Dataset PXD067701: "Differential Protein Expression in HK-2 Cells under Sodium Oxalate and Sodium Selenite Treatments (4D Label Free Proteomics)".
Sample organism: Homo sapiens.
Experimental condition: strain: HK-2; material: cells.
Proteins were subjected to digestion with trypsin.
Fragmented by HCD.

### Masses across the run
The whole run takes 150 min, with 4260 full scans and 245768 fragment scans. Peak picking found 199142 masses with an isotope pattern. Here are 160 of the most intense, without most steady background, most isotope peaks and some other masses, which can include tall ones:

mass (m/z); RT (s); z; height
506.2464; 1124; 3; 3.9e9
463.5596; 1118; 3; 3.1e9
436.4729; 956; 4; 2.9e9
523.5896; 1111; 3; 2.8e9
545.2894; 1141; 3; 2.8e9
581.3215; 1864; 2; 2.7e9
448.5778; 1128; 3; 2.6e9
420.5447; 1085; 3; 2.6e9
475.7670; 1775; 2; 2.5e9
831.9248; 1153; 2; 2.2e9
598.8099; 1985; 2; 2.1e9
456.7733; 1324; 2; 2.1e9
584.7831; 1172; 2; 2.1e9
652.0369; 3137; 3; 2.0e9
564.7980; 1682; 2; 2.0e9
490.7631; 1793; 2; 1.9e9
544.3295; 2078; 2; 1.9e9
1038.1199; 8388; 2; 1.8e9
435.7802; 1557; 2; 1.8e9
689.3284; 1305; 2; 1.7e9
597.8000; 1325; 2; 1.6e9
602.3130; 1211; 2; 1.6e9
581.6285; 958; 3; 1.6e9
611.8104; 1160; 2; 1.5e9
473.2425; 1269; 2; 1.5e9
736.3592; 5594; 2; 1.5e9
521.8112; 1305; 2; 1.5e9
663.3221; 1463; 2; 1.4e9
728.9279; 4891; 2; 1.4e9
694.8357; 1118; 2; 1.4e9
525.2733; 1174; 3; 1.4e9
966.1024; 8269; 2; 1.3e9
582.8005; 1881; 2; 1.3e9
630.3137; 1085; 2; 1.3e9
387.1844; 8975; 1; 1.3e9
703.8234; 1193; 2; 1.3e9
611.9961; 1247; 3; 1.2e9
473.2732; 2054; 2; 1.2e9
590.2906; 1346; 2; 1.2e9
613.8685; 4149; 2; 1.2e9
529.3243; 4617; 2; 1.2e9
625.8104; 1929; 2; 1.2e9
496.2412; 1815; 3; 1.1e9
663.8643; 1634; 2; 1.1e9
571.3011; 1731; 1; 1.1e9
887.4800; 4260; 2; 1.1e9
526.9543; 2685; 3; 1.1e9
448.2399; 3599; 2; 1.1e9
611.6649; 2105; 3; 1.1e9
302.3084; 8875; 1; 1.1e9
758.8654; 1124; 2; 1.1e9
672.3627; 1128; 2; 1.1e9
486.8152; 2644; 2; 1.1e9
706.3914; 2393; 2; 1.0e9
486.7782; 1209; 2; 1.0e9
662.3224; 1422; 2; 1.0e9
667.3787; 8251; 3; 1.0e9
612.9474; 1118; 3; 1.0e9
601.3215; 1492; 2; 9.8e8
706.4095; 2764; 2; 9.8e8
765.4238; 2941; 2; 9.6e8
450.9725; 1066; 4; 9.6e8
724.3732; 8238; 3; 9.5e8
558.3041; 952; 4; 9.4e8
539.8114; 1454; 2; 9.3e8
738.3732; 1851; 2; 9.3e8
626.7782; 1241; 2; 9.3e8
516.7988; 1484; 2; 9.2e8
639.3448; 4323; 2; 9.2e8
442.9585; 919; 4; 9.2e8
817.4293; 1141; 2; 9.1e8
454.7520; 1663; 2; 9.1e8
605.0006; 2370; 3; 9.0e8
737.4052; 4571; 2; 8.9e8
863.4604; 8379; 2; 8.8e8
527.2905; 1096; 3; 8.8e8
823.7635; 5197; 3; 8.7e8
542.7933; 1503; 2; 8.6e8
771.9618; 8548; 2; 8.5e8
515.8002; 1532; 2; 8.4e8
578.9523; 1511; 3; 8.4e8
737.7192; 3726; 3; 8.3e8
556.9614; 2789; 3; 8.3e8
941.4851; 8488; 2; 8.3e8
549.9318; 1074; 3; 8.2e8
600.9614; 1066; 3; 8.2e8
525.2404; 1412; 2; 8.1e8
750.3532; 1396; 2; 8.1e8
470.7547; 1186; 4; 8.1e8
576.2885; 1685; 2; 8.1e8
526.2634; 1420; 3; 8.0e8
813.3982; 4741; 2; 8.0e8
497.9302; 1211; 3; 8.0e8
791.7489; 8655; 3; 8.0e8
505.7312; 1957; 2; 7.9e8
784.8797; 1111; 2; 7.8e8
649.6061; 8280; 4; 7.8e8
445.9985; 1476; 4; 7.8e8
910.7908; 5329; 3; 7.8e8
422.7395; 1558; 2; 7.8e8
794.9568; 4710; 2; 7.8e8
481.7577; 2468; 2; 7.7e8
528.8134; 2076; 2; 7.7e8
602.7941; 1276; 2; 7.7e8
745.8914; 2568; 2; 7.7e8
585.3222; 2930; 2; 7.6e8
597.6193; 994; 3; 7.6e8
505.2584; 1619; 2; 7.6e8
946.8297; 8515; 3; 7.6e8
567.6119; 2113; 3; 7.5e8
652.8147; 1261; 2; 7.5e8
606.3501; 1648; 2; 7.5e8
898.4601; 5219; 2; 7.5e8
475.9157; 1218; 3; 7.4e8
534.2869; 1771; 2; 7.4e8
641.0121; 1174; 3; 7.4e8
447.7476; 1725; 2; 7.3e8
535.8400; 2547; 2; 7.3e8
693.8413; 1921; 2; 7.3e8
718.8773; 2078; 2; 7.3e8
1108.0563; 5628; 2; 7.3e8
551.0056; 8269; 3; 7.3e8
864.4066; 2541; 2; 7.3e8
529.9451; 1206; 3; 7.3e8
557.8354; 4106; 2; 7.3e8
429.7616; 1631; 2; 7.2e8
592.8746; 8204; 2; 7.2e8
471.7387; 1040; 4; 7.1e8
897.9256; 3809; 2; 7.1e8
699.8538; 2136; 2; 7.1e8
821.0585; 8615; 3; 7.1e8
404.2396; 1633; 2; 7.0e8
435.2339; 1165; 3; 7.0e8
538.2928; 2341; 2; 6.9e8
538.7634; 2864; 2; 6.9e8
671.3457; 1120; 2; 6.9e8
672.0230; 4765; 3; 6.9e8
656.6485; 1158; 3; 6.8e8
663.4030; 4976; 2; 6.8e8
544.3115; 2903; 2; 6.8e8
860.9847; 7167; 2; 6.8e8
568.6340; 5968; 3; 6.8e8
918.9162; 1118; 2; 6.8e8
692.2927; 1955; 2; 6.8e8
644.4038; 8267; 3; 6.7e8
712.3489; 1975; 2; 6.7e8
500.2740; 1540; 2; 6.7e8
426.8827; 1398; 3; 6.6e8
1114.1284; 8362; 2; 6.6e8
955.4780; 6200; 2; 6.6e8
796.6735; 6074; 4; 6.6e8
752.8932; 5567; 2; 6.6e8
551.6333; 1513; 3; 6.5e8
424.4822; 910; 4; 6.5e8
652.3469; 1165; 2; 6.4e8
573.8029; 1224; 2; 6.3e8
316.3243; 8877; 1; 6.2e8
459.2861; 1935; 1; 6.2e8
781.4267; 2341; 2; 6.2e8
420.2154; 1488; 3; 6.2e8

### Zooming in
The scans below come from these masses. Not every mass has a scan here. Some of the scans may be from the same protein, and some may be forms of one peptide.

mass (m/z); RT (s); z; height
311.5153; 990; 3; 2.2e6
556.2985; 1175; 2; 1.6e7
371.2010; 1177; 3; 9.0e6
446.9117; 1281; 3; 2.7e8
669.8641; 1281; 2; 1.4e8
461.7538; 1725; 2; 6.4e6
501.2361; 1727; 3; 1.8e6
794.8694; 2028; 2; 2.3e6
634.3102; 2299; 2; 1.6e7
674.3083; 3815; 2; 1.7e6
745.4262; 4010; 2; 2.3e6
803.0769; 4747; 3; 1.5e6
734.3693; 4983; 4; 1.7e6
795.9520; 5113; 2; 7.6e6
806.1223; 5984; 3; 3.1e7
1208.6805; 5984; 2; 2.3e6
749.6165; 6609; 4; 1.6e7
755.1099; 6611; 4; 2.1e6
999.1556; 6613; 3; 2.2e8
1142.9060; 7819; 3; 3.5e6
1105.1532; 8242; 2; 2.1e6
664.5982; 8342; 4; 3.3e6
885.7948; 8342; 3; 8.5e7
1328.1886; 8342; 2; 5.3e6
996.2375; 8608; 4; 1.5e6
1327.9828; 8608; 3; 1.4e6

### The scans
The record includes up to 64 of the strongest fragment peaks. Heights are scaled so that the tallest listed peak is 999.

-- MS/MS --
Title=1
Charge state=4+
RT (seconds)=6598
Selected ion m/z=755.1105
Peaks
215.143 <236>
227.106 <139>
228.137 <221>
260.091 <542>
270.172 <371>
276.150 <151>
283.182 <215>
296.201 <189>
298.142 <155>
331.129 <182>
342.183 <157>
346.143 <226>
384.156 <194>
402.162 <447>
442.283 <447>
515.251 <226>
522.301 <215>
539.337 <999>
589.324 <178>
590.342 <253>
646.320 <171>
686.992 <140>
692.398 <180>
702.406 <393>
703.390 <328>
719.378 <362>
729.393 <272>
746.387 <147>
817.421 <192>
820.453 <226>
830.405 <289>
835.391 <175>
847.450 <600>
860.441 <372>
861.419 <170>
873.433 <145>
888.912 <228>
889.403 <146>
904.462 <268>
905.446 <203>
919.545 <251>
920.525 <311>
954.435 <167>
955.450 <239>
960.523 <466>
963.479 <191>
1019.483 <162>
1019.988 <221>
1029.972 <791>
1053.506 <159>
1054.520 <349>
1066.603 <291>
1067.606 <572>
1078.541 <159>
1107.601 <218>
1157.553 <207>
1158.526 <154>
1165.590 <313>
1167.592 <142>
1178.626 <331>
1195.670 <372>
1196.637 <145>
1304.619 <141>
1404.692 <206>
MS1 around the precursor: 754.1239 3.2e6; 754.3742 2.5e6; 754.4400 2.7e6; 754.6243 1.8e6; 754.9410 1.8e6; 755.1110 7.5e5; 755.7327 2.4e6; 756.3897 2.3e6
Peptide matches:
- SGDAAIVDMVPGKPMC[Carbamidomethyl]VESFSDYPPLGR with a sodium ion in place of a proton (+21.982 Da); the site is not settled 40%
Ions assigned:
ion	m/z
y5	539.337
b3	260.091
b5	402.162
y4	442.283
y6	702.406
y5++	270.172
y8	904.462
b6	515.251
internal PGK	283.182
b5-H2O	384.156
b4	331.129
y18+++	686.992

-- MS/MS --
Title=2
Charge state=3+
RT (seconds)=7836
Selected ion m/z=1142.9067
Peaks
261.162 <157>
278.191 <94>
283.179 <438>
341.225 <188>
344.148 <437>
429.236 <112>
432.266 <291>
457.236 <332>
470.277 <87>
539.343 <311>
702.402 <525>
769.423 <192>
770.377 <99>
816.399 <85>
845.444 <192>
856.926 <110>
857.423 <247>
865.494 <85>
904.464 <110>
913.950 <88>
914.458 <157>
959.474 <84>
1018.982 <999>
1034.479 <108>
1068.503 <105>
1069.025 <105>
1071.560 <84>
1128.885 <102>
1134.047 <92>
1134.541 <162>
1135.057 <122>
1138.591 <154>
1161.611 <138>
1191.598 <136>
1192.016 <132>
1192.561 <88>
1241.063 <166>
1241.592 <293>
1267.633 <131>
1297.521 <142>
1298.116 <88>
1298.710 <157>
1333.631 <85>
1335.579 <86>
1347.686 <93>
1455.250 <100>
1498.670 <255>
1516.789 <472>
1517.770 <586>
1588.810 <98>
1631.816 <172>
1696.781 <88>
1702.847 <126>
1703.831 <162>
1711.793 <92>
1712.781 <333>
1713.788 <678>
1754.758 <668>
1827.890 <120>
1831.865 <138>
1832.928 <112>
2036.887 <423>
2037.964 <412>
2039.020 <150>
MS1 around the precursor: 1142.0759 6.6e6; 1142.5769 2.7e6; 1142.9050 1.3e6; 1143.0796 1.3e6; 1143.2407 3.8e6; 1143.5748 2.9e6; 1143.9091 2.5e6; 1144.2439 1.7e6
Peptide matches:
- FLK[Carbamyl]SGDAAIVDMVPGKPMC[Carbamidomethyl]VESFSDYPPLGR 40%
Ions assigned:
ion	m/z
y18++	1018.982
y15	1754.758
y6	702.402
internal PGK	283.179
y5	539.343
b3	432.266
y30-NH3++	1631.816
y22++	1241.063
y20++ 13C	1134.541
b2	261.162
y8	904.464
y9-NH3	1034.479
y19++	1068.503
y20++	1134.047
b8-NH3	816.399
b20-H2O++	1071.560

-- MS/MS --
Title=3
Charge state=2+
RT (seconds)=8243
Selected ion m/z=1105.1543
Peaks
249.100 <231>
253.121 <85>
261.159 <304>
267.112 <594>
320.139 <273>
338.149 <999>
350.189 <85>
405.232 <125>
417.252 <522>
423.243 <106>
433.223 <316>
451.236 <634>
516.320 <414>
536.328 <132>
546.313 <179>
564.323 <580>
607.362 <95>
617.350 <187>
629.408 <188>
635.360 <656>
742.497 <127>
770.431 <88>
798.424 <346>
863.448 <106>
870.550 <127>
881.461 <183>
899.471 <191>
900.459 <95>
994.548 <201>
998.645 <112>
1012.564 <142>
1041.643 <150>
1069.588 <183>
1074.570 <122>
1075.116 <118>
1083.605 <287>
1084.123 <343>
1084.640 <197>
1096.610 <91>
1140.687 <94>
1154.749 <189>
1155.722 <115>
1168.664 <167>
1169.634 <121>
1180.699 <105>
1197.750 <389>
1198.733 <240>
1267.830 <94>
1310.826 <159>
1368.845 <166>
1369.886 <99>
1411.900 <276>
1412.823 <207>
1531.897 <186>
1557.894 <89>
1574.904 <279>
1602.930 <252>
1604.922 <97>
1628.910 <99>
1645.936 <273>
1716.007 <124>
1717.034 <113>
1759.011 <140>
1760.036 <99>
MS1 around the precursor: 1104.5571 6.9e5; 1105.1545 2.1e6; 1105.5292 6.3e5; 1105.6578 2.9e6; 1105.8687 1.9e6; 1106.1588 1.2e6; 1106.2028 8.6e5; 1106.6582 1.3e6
Peptide matches:
- EHALLAYTLGVK[Carbamyl]QLIVGVNK 90%
Ions assigned:
ion	m/z
b3	338.149
b6	635.360
b4	451.236
b2	267.112
b5	564.323
y4	417.252
y5	516.320
y11	1197.750
b7	798.424
b4-H2O	433.223
y2	261.159
y13	1411.900
b3-H2O	320.139
b2-H2O	249.100
b9-H2O	994.548
b8	899.471
y6	629.408
b6-H2O	617.350
b8-H2O	881.461
b10	1069.588
b5-H2O	546.313
b11	1168.664
y12	1310.826
y9	1041.643
b9	1012.564
a5	536.328
y8	870.550
y7	742.497
a4	423.243
a6	607.362
y14-NH3	1557.894
a7	770.431

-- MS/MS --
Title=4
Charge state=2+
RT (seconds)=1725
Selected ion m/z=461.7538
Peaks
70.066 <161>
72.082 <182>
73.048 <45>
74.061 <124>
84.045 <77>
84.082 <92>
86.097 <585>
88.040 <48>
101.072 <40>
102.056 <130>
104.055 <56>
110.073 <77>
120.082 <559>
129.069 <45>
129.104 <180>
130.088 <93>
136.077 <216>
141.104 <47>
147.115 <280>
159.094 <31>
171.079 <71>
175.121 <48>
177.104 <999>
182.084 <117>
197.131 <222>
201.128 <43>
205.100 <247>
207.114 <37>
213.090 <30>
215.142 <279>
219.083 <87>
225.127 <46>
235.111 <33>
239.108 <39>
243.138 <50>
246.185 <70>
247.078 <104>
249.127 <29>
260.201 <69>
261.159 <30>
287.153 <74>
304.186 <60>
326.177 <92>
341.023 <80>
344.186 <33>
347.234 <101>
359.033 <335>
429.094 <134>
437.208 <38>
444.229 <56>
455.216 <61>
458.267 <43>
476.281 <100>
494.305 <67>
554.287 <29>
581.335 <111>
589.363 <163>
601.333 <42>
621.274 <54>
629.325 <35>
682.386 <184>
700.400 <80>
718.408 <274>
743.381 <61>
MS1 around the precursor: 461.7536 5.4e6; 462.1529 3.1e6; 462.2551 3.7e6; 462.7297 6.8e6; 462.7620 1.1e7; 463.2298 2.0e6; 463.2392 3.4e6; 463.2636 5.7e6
Peptide matches:
- GFEIETVK 99%
Ions assigned:
ion	m/z
a2	177.104
imm L/I	86.097
imm F	120.082
y1	147.115
internal EI-CO	215.142
y6	718.408
b2	205.100
imm V	72.082
y1-H2O	129.104
y5	589.363
imm E	102.056
imm T	74.061
y3	347.234
y4	476.281
y1-NH3	130.088
internal IET-H2O	326.177
imm K-NH3	84.082
y6-H2O	700.400
imm E-H2O	84.045
y2	246.185
internal EI	243.138
internal EI-H2O	225.127
internal TV	201.128
y4-H2O	458.267
internal IET	344.186

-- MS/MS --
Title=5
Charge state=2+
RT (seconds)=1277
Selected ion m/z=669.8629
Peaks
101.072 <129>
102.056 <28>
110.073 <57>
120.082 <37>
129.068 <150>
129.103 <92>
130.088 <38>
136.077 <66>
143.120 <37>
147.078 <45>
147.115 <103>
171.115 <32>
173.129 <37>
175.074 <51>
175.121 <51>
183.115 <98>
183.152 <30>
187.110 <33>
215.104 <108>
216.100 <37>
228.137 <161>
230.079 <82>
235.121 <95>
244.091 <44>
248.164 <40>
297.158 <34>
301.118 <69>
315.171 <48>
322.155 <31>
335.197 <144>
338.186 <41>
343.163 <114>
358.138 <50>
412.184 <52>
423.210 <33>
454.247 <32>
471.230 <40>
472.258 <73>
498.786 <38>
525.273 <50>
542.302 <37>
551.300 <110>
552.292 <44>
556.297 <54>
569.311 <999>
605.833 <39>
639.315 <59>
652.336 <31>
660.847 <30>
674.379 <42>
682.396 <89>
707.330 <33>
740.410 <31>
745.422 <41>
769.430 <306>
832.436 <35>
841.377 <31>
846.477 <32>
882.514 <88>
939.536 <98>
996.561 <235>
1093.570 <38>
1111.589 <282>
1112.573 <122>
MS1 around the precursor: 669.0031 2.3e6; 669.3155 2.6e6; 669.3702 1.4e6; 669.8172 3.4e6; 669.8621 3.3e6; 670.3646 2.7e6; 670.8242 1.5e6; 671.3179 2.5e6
Peptide matches:
- GAVDGGLSIPHSTK 99%
Ions assigned:
ion	m/z
y5	569.311
y7	769.430
y11	1111.589
y10	996.561
b3	228.137
b2	129.068
y3	335.197
a2	101.072
b4	343.163
y5-H2O	551.300
internal VD	215.104
y1	147.115
y9	939.536
internal PH	235.121
y1-H2O	129.103
y6	682.396
y8	882.514
internal DGG	230.079
y4	472.258
b8-H2O	639.315
imm H	110.073
y11++	556.297
a4	315.171
y2	248.164
y12++	605.833
y1-NH3	130.088
y11-H2O	1093.570
y10++	498.786
internal AV-CO	143.120
internal VD-CO	187.110
internal AV	171.115
y4-H2O	454.247
internal PHS	322.155

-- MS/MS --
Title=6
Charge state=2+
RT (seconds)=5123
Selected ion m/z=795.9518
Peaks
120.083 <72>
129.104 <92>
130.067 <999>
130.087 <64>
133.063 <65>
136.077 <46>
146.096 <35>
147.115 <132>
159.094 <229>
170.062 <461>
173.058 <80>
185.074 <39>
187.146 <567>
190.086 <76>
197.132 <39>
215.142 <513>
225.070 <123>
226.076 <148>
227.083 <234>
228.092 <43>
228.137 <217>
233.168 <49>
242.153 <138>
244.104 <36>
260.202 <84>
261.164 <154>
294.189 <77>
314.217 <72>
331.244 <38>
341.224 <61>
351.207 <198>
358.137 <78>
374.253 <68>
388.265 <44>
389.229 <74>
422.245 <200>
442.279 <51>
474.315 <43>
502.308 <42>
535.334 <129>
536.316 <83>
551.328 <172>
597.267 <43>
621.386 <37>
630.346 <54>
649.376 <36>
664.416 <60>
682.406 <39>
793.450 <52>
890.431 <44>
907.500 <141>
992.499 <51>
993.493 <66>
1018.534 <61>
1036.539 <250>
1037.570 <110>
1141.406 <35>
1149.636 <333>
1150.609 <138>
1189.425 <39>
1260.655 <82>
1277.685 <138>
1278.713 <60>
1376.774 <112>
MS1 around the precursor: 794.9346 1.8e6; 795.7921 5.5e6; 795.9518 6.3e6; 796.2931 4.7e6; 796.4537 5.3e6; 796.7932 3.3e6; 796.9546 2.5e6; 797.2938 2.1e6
Peptide matches:
- TIVQLENEIYQIK 99%
Ions assigned:
ion	m/z
a2	187.146
b2	215.142
y9	1149.636
y8	1036.539
y4	551.328
y7	907.500
y10	1277.685
y1	147.115
y11	1376.774
y1-H2O	129.104
y2	260.202
y10-NH3	1260.655
b3	314.217
y1-NH3	130.087
internal IVQ	341.224
y8-H2O	1018.534
y5	664.416
y10-H2O++	630.346
y6	793.450
b4	442.279
imm Y	136.077
y3	388.265
b2-H2O	197.132

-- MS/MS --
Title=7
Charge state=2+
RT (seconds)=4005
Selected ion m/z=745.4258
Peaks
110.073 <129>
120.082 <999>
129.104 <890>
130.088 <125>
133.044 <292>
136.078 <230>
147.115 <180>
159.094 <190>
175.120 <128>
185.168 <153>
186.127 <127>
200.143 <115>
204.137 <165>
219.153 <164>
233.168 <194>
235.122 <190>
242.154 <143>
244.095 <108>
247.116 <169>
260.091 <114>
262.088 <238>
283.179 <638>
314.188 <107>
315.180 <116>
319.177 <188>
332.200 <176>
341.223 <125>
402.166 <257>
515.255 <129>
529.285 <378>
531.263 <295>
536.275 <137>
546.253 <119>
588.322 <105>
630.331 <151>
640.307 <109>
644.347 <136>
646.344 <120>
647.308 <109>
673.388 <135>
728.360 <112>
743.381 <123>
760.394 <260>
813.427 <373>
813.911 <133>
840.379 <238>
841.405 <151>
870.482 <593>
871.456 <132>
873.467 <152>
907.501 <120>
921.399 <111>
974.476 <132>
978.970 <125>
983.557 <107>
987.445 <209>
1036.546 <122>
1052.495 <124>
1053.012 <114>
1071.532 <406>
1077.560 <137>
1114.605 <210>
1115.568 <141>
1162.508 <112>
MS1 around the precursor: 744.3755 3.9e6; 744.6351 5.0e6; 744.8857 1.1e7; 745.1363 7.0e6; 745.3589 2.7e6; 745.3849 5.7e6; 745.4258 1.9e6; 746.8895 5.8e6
Peptide matches:
- IVQLENEIYQIK 40%
Ions assigned:
ion	m/z
y1-H2O	129.104
imm Y	136.078
y1	147.115
a2	185.168
y10-H2O++	630.331
y1-NH3	130.088
b3	341.223
y8	1036.546
y7	907.501

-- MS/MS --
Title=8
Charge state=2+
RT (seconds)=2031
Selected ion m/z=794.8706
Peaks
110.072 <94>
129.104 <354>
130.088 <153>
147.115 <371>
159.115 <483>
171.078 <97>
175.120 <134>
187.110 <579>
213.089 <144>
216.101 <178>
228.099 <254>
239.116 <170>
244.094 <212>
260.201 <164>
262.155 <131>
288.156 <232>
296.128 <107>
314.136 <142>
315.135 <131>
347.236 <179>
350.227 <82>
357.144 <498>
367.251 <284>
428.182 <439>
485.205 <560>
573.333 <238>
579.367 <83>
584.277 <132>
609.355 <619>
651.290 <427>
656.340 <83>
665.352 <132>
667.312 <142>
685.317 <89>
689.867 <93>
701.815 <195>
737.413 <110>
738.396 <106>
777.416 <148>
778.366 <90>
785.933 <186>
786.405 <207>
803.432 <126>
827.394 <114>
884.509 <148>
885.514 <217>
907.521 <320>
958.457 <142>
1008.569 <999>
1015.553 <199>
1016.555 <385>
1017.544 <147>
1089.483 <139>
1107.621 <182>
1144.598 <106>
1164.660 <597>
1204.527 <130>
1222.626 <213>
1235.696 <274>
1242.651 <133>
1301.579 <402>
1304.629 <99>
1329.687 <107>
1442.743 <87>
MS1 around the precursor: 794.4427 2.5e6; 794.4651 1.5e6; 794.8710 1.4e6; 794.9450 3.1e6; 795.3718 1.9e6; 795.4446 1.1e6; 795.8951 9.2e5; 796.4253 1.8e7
Peptide matches:
- SVTPDMMEEMYKK 99%
Ions assigned:
ion	m/z
b2	187.110
a2	159.115
y10++	651.290
y10	1301.579
y1	147.115
y1-H2O	129.104
b3	288.156
y11++	701.815
y1-NH3	130.088
y7	958.457
internal TPD	314.136
y8	1089.483
y9	1204.527
y6	827.394
internal TPD-H2O	296.128

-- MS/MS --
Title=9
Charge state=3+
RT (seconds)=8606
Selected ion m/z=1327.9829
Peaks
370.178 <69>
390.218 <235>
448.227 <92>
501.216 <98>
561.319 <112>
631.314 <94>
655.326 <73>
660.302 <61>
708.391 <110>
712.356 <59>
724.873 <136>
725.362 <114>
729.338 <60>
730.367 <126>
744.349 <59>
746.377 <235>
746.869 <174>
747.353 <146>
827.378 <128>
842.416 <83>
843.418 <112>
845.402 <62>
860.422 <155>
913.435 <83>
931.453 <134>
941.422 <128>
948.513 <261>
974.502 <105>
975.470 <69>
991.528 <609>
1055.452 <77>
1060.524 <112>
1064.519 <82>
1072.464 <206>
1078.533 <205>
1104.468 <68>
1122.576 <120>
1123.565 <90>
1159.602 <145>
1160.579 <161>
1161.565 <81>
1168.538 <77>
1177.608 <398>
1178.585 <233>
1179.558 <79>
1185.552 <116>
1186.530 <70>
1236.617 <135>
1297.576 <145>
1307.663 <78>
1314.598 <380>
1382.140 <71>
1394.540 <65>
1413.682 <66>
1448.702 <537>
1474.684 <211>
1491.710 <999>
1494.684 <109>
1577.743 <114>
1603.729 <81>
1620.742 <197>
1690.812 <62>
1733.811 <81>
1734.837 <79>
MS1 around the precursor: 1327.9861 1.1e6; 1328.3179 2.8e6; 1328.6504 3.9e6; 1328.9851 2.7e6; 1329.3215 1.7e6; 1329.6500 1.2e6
Peptide matches:
- IGYNPDTVAFVPISGWNGDNMLEPSANMPWFK[Carbamyl]GWK 40%
Ions assigned:
ion	m/z
y12	1491.710
y7	991.528
b11	1177.608
y3	390.218
y12++	746.377
y12-NH3	1474.684
b10	1078.533
y13	1620.742
b11-NH3	1160.579
b8	860.422
b11-H2O	1159.602
y9	1236.617
b9	931.453
y8	1122.576
y4	561.319
b10-H2O	1060.524
y5	708.391
y7-NH3	974.502
internal PSANM	501.216
internal PDTVAF	631.314
b4	448.227
b8-H2O	842.416
b9-H2O	913.435
y13-NH3	1603.729
y10	1307.663
internal PISGWN	655.326
internal PSAN	370.178
b6	660.302

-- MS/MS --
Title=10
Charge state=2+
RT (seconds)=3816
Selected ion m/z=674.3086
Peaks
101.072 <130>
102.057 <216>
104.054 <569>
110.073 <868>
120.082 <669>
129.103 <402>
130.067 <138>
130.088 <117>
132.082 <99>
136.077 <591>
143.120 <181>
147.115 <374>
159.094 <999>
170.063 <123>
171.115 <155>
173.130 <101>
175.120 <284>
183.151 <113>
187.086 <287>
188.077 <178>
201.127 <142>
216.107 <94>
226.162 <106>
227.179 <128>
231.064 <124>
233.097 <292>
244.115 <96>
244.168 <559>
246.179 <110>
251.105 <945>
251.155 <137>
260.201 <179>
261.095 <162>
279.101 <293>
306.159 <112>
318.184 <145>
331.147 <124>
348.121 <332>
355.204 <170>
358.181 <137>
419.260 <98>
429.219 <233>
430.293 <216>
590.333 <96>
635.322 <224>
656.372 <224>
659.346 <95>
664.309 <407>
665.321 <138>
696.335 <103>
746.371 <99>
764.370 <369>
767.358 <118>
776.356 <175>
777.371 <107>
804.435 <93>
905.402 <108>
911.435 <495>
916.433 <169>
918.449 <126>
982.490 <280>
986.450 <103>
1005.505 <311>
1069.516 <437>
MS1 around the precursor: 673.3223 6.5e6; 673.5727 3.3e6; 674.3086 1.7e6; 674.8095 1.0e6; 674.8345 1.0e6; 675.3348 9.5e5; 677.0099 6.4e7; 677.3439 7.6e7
Peptide matches:
- DYSAFETDIMR 99%
Ions assigned:
ion	m/z
a2	251.105
imm F	120.082
imm Y	136.077
imm M	104.054
y7	911.435
y9	1069.516
y6	764.370
b3-H2O	348.121
b2	279.101
y1	175.120
y8	982.490
y5	635.322
imm E	102.057
y2	306.159

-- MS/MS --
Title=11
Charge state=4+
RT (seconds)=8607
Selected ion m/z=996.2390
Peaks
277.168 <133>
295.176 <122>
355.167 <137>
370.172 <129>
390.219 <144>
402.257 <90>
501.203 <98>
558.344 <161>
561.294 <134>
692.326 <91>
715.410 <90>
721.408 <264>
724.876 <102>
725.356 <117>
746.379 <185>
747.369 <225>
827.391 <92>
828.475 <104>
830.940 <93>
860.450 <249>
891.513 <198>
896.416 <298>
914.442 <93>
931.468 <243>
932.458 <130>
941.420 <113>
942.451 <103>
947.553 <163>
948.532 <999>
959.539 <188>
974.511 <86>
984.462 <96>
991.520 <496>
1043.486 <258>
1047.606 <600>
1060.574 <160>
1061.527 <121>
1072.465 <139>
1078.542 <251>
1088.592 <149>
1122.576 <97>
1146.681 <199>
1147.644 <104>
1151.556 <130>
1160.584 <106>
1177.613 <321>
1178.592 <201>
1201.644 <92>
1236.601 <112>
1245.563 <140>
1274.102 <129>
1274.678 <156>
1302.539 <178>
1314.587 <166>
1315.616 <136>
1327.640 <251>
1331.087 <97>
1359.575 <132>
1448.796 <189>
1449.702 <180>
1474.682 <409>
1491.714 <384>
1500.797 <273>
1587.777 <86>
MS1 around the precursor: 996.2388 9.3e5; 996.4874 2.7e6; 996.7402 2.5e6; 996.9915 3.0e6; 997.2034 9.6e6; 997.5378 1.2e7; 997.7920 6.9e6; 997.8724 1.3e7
Peptide matches:
- IGYNPDTVAFVPISGWNGDNMLEPSANMPWFK[Carbamyl]GWK 35%
Ions assigned:
ion	m/z
y7	991.520
y12-NH3	1474.682
y12	1491.714
b11	1177.613
b10	1078.542
b9	931.468
y12++	746.379
b12	1274.678
y3	390.219
y21-H2O++	1245.563
y9	1236.601
b11-NH3	1160.584
y8	1122.576
b9-NH3	914.442
y7-NH3	974.511

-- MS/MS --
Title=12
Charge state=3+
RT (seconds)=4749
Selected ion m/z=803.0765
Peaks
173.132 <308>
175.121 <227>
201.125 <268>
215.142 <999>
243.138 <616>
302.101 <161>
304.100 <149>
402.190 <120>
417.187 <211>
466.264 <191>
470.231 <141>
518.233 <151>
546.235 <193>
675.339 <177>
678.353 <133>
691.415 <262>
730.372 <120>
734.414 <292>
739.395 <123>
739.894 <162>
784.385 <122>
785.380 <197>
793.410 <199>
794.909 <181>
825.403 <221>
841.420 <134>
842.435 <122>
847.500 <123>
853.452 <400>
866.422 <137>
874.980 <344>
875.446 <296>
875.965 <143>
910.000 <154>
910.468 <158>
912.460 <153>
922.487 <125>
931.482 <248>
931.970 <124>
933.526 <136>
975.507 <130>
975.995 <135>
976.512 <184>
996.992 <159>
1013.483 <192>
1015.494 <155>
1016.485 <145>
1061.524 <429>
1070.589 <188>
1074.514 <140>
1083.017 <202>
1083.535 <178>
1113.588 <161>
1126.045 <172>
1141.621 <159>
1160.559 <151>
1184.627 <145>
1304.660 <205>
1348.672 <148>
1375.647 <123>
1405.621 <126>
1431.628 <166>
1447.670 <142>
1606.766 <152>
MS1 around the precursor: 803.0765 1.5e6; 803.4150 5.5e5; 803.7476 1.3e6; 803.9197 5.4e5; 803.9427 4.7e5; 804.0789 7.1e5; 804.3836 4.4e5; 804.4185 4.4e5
Peptide matches:
- IEGDMIVC[Carbamidomethyl]AAYAHELPK[Carbamyl]YGVK 75%
- IEGDMIVC[Carbamidomethyl]AAYAHELPKYGVK[Carbamyl] 10%
Ions assigned for the leading candidate:
ion	m/z
a2	215.142
b2	243.138
y6	734.414
y16++	931.482
y14++	825.403
y19++	1083.017
y4	466.264
b13	1431.628
y9	1113.588
y17++	996.992
y10	1184.627
y19-NH3++	1074.514
y15-NH3++	866.422
y16-H2O++	922.487
y7	847.500

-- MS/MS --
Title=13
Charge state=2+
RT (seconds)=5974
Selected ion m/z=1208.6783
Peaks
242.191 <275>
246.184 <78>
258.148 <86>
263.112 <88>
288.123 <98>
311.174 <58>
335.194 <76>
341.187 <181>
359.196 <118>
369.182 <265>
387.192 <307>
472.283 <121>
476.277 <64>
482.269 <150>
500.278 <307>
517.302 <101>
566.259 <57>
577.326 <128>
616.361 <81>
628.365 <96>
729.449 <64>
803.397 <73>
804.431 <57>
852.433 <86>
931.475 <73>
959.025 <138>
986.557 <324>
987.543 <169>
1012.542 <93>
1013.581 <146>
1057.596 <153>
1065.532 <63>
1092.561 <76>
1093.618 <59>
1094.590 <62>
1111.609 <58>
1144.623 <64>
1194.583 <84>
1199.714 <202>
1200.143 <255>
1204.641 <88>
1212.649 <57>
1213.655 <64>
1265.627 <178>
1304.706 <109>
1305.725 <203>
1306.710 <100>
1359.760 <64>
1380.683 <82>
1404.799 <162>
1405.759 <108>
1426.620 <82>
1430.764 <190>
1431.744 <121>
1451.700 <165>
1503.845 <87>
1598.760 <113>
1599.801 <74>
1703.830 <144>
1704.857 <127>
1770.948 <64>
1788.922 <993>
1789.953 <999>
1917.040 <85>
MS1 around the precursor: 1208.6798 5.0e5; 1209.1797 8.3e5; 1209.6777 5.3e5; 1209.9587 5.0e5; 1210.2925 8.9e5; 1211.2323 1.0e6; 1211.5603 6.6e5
Peptide matches:
- ETGVLKPGMVVTFAPVNVTTEVK 99%
Ions assigned:
ion	m/z
y17	1788.922
y9	986.557
b4	387.192
b5	500.278
b4-H2O	369.182
p-NH3++	1200.143
y12	1305.725
b14	1430.764
y13	1404.799
y10	1057.596
b5-H2O	482.269
y18++	959.025
y5	577.326
a4	359.196
b3	288.123
b6	628.365
b10	1012.542
y11	1204.641
y14	1503.845
y18	1917.040
y2	246.184
y17-H2O	1770.948
b13	1359.760
y4	476.277
b12 13C	1213.655
b11-NH3	1094.590
y21++	1093.618
internal PVN	311.174
b11	1111.609
b12	1212.649

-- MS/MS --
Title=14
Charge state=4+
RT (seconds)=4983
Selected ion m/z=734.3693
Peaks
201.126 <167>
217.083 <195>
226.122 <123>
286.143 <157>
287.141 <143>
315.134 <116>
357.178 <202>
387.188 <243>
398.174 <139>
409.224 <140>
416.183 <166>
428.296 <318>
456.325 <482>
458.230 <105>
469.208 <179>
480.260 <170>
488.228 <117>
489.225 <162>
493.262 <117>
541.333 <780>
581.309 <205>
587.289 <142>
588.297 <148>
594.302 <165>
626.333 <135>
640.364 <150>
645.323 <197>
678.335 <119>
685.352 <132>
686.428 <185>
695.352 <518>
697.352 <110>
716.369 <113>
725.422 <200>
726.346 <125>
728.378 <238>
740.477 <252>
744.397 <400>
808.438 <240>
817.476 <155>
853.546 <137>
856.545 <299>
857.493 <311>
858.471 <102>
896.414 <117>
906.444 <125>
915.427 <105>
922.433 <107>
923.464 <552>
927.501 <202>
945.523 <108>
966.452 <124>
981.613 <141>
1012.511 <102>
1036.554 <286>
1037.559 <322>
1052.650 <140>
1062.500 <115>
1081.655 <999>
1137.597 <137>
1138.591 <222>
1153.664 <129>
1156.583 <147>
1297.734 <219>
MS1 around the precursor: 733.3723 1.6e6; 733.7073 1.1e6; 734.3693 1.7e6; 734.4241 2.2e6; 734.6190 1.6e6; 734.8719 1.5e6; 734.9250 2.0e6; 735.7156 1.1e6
Peptide matches:
- KNTDSVVIFSGEGSDELTQGYIYFHK 60%
Ions assigned:
ion	m/z
b7	744.397
b6	645.323
y4	594.302
y9	1156.583
y10-H2O++	626.333
b2-NH3	226.122
y16++	922.433

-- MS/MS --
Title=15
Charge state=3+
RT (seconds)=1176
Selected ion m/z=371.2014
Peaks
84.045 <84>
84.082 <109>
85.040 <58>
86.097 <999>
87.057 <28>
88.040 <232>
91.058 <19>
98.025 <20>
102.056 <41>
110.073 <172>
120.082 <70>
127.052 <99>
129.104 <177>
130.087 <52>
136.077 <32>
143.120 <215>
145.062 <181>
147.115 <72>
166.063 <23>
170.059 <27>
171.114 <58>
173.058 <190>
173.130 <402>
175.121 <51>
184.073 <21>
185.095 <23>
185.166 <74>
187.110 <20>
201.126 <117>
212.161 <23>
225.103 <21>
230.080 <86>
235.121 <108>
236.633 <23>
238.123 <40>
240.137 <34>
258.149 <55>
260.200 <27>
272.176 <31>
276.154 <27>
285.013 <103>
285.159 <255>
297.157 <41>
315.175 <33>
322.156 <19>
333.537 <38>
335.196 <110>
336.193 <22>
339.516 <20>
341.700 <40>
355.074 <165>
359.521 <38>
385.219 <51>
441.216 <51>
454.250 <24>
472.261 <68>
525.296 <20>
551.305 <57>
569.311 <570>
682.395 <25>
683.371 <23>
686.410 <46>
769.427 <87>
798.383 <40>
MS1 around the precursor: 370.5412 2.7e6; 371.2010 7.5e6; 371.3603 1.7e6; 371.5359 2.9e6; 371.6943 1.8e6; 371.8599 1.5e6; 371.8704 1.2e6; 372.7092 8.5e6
Compared with scan 5, this peptide measures about 227.13 Da lighter. Shared peaks include scan 5's y1, y3, y4, y5, y6 and y7. Moved by the same mass, divided by the ion's charge: that scan's y10++ to 385.219 (y7++ here).
Peptide matches:
- DGGLSIPHSTK 99%
Ions assigned:
ion	m/z
imm L/I	86.097
y5	569.311
internal LS-CO	173.130
y5++	285.159
a1	88.040
internal GL-CO	143.120
b2	173.058
a2	145.062
y1-H2O	129.104
imm H	110.073
internal LS	201.126
y3	335.196
imm K-NH3	84.082
internal PH	235.121
y7	769.427
b3	230.080
y1	147.115
y4	472.261
internal GL	171.114
y5-H2O	551.305
internal GLS	258.149
y1-NH3	130.087
y7++	385.219
y6++	341.700
internal GLS-H2O	240.137
y5-H2O++	276.154
y6	682.395
y4-H2O	454.250
y4++	236.633
internal HS	225.103
internal PHS	322.156

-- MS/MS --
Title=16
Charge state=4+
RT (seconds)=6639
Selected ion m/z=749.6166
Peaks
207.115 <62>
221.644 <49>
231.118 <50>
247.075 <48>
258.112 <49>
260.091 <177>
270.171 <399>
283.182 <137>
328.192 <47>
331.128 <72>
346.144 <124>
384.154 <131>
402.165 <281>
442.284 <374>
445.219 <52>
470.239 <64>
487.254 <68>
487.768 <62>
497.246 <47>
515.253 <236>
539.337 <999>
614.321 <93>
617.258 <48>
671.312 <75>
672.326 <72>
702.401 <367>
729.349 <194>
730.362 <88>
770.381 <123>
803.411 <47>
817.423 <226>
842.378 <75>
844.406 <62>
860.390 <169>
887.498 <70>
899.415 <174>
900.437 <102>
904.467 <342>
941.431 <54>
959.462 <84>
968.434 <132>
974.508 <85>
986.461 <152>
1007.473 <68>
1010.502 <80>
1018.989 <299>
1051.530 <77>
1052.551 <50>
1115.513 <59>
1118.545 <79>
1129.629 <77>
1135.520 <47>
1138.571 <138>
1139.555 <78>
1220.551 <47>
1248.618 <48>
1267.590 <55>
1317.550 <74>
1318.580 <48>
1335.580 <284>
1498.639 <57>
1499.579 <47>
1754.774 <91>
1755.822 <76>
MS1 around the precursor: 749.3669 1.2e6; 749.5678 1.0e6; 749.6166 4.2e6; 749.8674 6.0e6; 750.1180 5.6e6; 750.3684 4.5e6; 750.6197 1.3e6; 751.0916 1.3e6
Peptide matches:
- SGDAAIVDMVPGKPMC[Carbamidomethyl]VESFSDYPPLGR 99%
Ions assigned:
ion	m/z
y5	539.337
y5++	270.171
y4	442.284
y6	702.401
y8	904.467
y18++	1018.989
b5	402.165
b6	515.253
y7	817.423
b8	729.349
b3	260.091
b9	860.390
y10	1138.571
b5-H2O	384.154
internal VDM	346.144
b7	614.321
b10	959.462
y9	1051.530
b9-H2O	842.378
internal PGKPMC[Carbamidomethyl]	671.312
b4	331.128
a6	487.254
internal VDMV	445.219
internal MV	231.118
y4++	221.644
internal DAA	258.112
internal DM	247.075
b23-NH3++	1220.551
internal IVD	328.192
b6-H2O	497.246

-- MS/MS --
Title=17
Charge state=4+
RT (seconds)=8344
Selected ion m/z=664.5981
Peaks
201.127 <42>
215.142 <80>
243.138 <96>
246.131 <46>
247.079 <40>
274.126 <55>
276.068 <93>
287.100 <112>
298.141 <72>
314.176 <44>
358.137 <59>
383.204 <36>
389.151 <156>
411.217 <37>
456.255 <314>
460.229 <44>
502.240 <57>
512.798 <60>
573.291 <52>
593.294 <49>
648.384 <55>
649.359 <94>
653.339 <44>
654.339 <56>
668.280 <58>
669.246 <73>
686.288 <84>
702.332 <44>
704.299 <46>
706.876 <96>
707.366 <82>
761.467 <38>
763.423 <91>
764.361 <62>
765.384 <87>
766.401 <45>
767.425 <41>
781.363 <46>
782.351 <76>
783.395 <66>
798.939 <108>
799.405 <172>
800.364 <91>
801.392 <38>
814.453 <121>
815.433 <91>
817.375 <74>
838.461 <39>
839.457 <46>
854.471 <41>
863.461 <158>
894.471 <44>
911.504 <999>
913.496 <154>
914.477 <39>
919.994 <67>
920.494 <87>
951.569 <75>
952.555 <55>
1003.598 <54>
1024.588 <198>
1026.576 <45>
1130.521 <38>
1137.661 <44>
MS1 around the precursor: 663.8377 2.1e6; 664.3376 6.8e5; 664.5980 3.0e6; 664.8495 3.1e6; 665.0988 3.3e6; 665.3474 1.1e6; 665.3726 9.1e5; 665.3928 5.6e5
Peptide matches:
- DGNASGTTLLEALDC[Carbamidomethyl]ILPPTRPTDK 99%
Ions assigned:
ion	m/z
y8	911.504
y8++	456.255
y9	1024.588
y15++	863.461
internal LDC[Carbamidomethyl]	389.151
y7	814.453
b3	287.100
y14++	798.939
y12++	706.876
internal LE	243.138
y11++	649.359
internal DC[Carbamidomethyl]	276.068
y13++	763.423
b9-NH3	800.364
y16++ 13C	920.494
b8-H2O	686.288
internal TL	215.142
b9	817.375
y16++	919.994
y9++	512.798
b4	358.137
internal LDC[Carbamidomethyl]I	502.240
internal C[Carbamidomethyl]I	274.126
b8	704.299
internal C[Carbamidomethyl]I-CO	246.131
internal LEA	314.176
y10	1137.661
y8-NH3	894.471
b12	1130.521

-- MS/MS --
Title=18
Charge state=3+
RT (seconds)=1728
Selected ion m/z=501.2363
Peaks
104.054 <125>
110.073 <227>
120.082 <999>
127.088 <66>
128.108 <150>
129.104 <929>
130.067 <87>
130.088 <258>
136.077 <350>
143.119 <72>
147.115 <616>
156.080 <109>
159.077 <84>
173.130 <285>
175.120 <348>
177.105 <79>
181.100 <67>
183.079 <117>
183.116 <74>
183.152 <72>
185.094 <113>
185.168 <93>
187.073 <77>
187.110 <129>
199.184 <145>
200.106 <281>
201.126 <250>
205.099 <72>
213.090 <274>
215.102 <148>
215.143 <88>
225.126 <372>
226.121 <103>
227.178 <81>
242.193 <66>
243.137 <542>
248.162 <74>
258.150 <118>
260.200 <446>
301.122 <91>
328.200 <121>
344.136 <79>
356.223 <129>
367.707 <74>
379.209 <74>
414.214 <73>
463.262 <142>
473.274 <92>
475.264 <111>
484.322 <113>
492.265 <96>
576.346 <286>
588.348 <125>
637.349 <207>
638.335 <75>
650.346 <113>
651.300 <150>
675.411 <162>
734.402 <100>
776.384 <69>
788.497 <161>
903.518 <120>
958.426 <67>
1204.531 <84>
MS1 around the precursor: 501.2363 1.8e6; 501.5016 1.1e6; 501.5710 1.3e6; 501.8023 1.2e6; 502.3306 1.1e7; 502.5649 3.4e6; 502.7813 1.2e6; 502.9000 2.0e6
Peptide matches:
- VTPDMMEEMYKK 25%
Ions assigned:
ion	m/z
y1-H2O	129.104
y1	147.115
imm Y	136.077
a2	173.130
y1-NH3	130.088
b2	201.126
imm M	104.054
b2-H2O	183.116
y7	958.426

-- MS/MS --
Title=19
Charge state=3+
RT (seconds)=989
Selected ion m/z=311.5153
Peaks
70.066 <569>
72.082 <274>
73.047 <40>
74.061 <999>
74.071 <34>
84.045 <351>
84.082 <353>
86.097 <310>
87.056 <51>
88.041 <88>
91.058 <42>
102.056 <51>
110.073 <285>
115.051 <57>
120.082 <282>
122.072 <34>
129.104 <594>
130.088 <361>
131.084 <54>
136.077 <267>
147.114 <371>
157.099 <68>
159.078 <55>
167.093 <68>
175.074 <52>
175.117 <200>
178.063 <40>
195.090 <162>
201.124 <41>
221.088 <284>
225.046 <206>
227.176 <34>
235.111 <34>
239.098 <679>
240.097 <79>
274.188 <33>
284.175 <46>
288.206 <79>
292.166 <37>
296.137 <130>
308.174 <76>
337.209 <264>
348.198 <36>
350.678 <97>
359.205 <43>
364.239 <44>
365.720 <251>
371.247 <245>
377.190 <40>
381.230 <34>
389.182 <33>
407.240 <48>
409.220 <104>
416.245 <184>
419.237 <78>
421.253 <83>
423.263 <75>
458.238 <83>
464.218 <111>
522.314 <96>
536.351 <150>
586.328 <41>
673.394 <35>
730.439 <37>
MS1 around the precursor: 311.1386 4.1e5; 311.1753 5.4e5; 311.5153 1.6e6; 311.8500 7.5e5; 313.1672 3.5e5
Peptide matches:
- TTGHLIYK 99%
Ions assigned:
ion	m/z
y1++	74.061
y1-H2O	129.104
y1	147.114
y1-NH3	130.088
imm K-NH3	84.082
imm L/I	86.097
imm H	110.073
imm Y	136.077
y5++	337.209
y6++	365.720
y7++	416.245
y4	536.351
internal TGH	296.137
internal GHL	308.174
y3	423.263
y7-H2O++	407.240
internal HLI	364.239
y6	730.439

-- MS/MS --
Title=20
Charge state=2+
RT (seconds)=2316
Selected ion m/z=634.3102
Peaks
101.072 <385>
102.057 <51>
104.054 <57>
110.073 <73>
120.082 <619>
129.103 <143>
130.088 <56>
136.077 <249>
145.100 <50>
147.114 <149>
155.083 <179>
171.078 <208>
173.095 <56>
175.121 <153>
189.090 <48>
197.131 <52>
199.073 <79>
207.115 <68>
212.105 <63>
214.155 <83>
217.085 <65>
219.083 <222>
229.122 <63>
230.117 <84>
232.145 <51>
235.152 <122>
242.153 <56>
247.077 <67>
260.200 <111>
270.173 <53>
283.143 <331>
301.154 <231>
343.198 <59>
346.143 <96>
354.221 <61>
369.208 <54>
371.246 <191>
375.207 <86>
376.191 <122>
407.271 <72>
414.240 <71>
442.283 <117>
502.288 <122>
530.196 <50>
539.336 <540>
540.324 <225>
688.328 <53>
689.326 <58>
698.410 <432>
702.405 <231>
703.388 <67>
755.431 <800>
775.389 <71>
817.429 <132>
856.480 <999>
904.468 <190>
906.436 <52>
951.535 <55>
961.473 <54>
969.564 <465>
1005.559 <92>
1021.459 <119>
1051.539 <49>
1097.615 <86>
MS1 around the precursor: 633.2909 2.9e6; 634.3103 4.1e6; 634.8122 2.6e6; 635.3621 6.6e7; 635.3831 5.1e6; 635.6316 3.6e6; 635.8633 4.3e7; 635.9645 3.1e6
Relative to scan 16, the neutral mass is about 1727.83 Da lighter. Recurring here: scan 16's y4, y5, y5++, y6, y7, y8 and y9.
Peptide matches:
- ESFSDYPPLGR 99%
Ions assigned:
ion	m/z
imm F	120.082
y5	539.336
imm Y	136.077
y6	702.405
y8	904.468
y1	175.121
y7	817.429
y4	442.283
b3-H2O	346.143
b2-H2O	199.073
b2	217.085
y5++	270.173
y2	232.145
a1	102.057
y9	1051.539
a2	189.090

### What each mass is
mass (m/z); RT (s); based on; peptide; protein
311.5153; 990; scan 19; TTGHLIYK; EEF1A1 (or a close relative)
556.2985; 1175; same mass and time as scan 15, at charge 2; DGGLSIPHSTK; RPL5
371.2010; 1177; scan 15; DGGLSIPHSTK; RPL5
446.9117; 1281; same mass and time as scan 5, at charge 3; GAVDGGLSIPHSTK; RPL5
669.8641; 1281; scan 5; GAVDGGLSIPHSTK; RPL5
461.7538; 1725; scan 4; GFEIETVK; ASNS
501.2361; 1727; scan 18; VTPDMMEEMYKK (only a guess); RPL5, if the peptide is right
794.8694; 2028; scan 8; SVTPDMMEEMYKK; RPL5
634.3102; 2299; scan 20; ESFSDYPPLGR; EEF1A1 (or a close relative)
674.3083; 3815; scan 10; DYSAFETDIMR; BCAS2
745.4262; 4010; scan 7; IVQLENEIYQIK (only a guess); BCAS2, if the peptide is right
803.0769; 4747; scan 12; IEGDMIVC[Carbamidomethyl]AAYAHELPK[Carbamyl]YGVK (uncertain); RPL5, if the peptide is right
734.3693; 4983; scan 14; KNTDSVVIFSGEGSDELTQGYIYFHK (uncertain); ASNS, if the peptide is right
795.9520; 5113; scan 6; TIVQLENEIYQIK; BCAS2
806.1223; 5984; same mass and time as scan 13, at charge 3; ETGVLKPGMVVTFAPVNVTTEVK; EEF1A1 (or a close relative)
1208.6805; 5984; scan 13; ETGVLKPGMVVTFAPVNVTTEVK; EEF1A1 (or a close relative)
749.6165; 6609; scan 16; SGDAAIVDMVPGKPMC[Carbamidomethyl]VESFSDYPPLGR; EEF1A1 (or a close relative)
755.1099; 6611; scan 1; SGDAAIVDMVPGKPMC[Carbamidomethyl]VESFSDYPPLGR plus a sodium ion in place of a proton (+21.982 Da), site not determined (only a guess); EEF1A1 (or a close relative), if the peptide is right
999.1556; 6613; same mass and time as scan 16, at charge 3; SGDAAIVDMVPGKPMC[Carbamidomethyl]VESFSDYPPLGR; EEF1A1 (or a close relative)
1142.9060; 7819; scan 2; FLK[Carbamyl]SGDAAIVDMVPGKPMC[Carbamidomethyl]VESFSDYPPLGR (only a guess); EEF1A1 (or a close relative), if the peptide is right
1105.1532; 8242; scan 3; EHALLAYTLGVK[Carbamyl]QLIVGVNK; EEF1A1 (or a close relative)
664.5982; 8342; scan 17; DGNASGTTLLEALDC[Carbamidomethyl]ILPPTRPTDK; EEF1A1 (or a close relative)
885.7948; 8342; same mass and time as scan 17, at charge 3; DGNASGTTLLEALDC[Carbamidomethyl]ILPPTRPTDK; EEF1A1 (or a close relative)
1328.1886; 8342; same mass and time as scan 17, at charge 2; DGNASGTTLLEALDC[Carbamidomethyl]ILPPTRPTDK; EEF1A1 (or a close relative)
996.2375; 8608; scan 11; IGYNPDTVAFVPISGWNGDNMLEPSANMPWFK[Carbamyl]GWK (only a guess); EEF1A1 (or a close relative), if the peptide is right
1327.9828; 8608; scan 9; IGYNPDTVAFVPISGWNGDNMLEPSANMPWFK[Carbamyl]GWK (only a guess); EEF1A1 (or a close relative), if the peptide is right

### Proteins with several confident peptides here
- Scans 3, 13, 16, 17, 19 and 20: 6 peptides of Elongation factor 1-alpha 1 (EEF1A1, P68104). These scans cover residues 23-30, 135-154, 220-244, 268-290 and 396-423 of its 462 residues. Each could also come from a close relative. Scans 1, 2, 9 and 11 may belong here too.
- Scans 5, 8 and 15: 3 peptides of Large ribosomal subunit protein uL18 (RPL5, P46777). These scans cover residues 165-178 and 230-242 of its 297 residues. Scans 12 and 18 may belong here too.
- Scans 6 and 10: 2 peptides of Pre-mRNA-splicing factor SPF27 (BCAS2, O75934). These scans cover residues 57-67 and 198-210 of its 225 residues. Scan 7 may belong here too.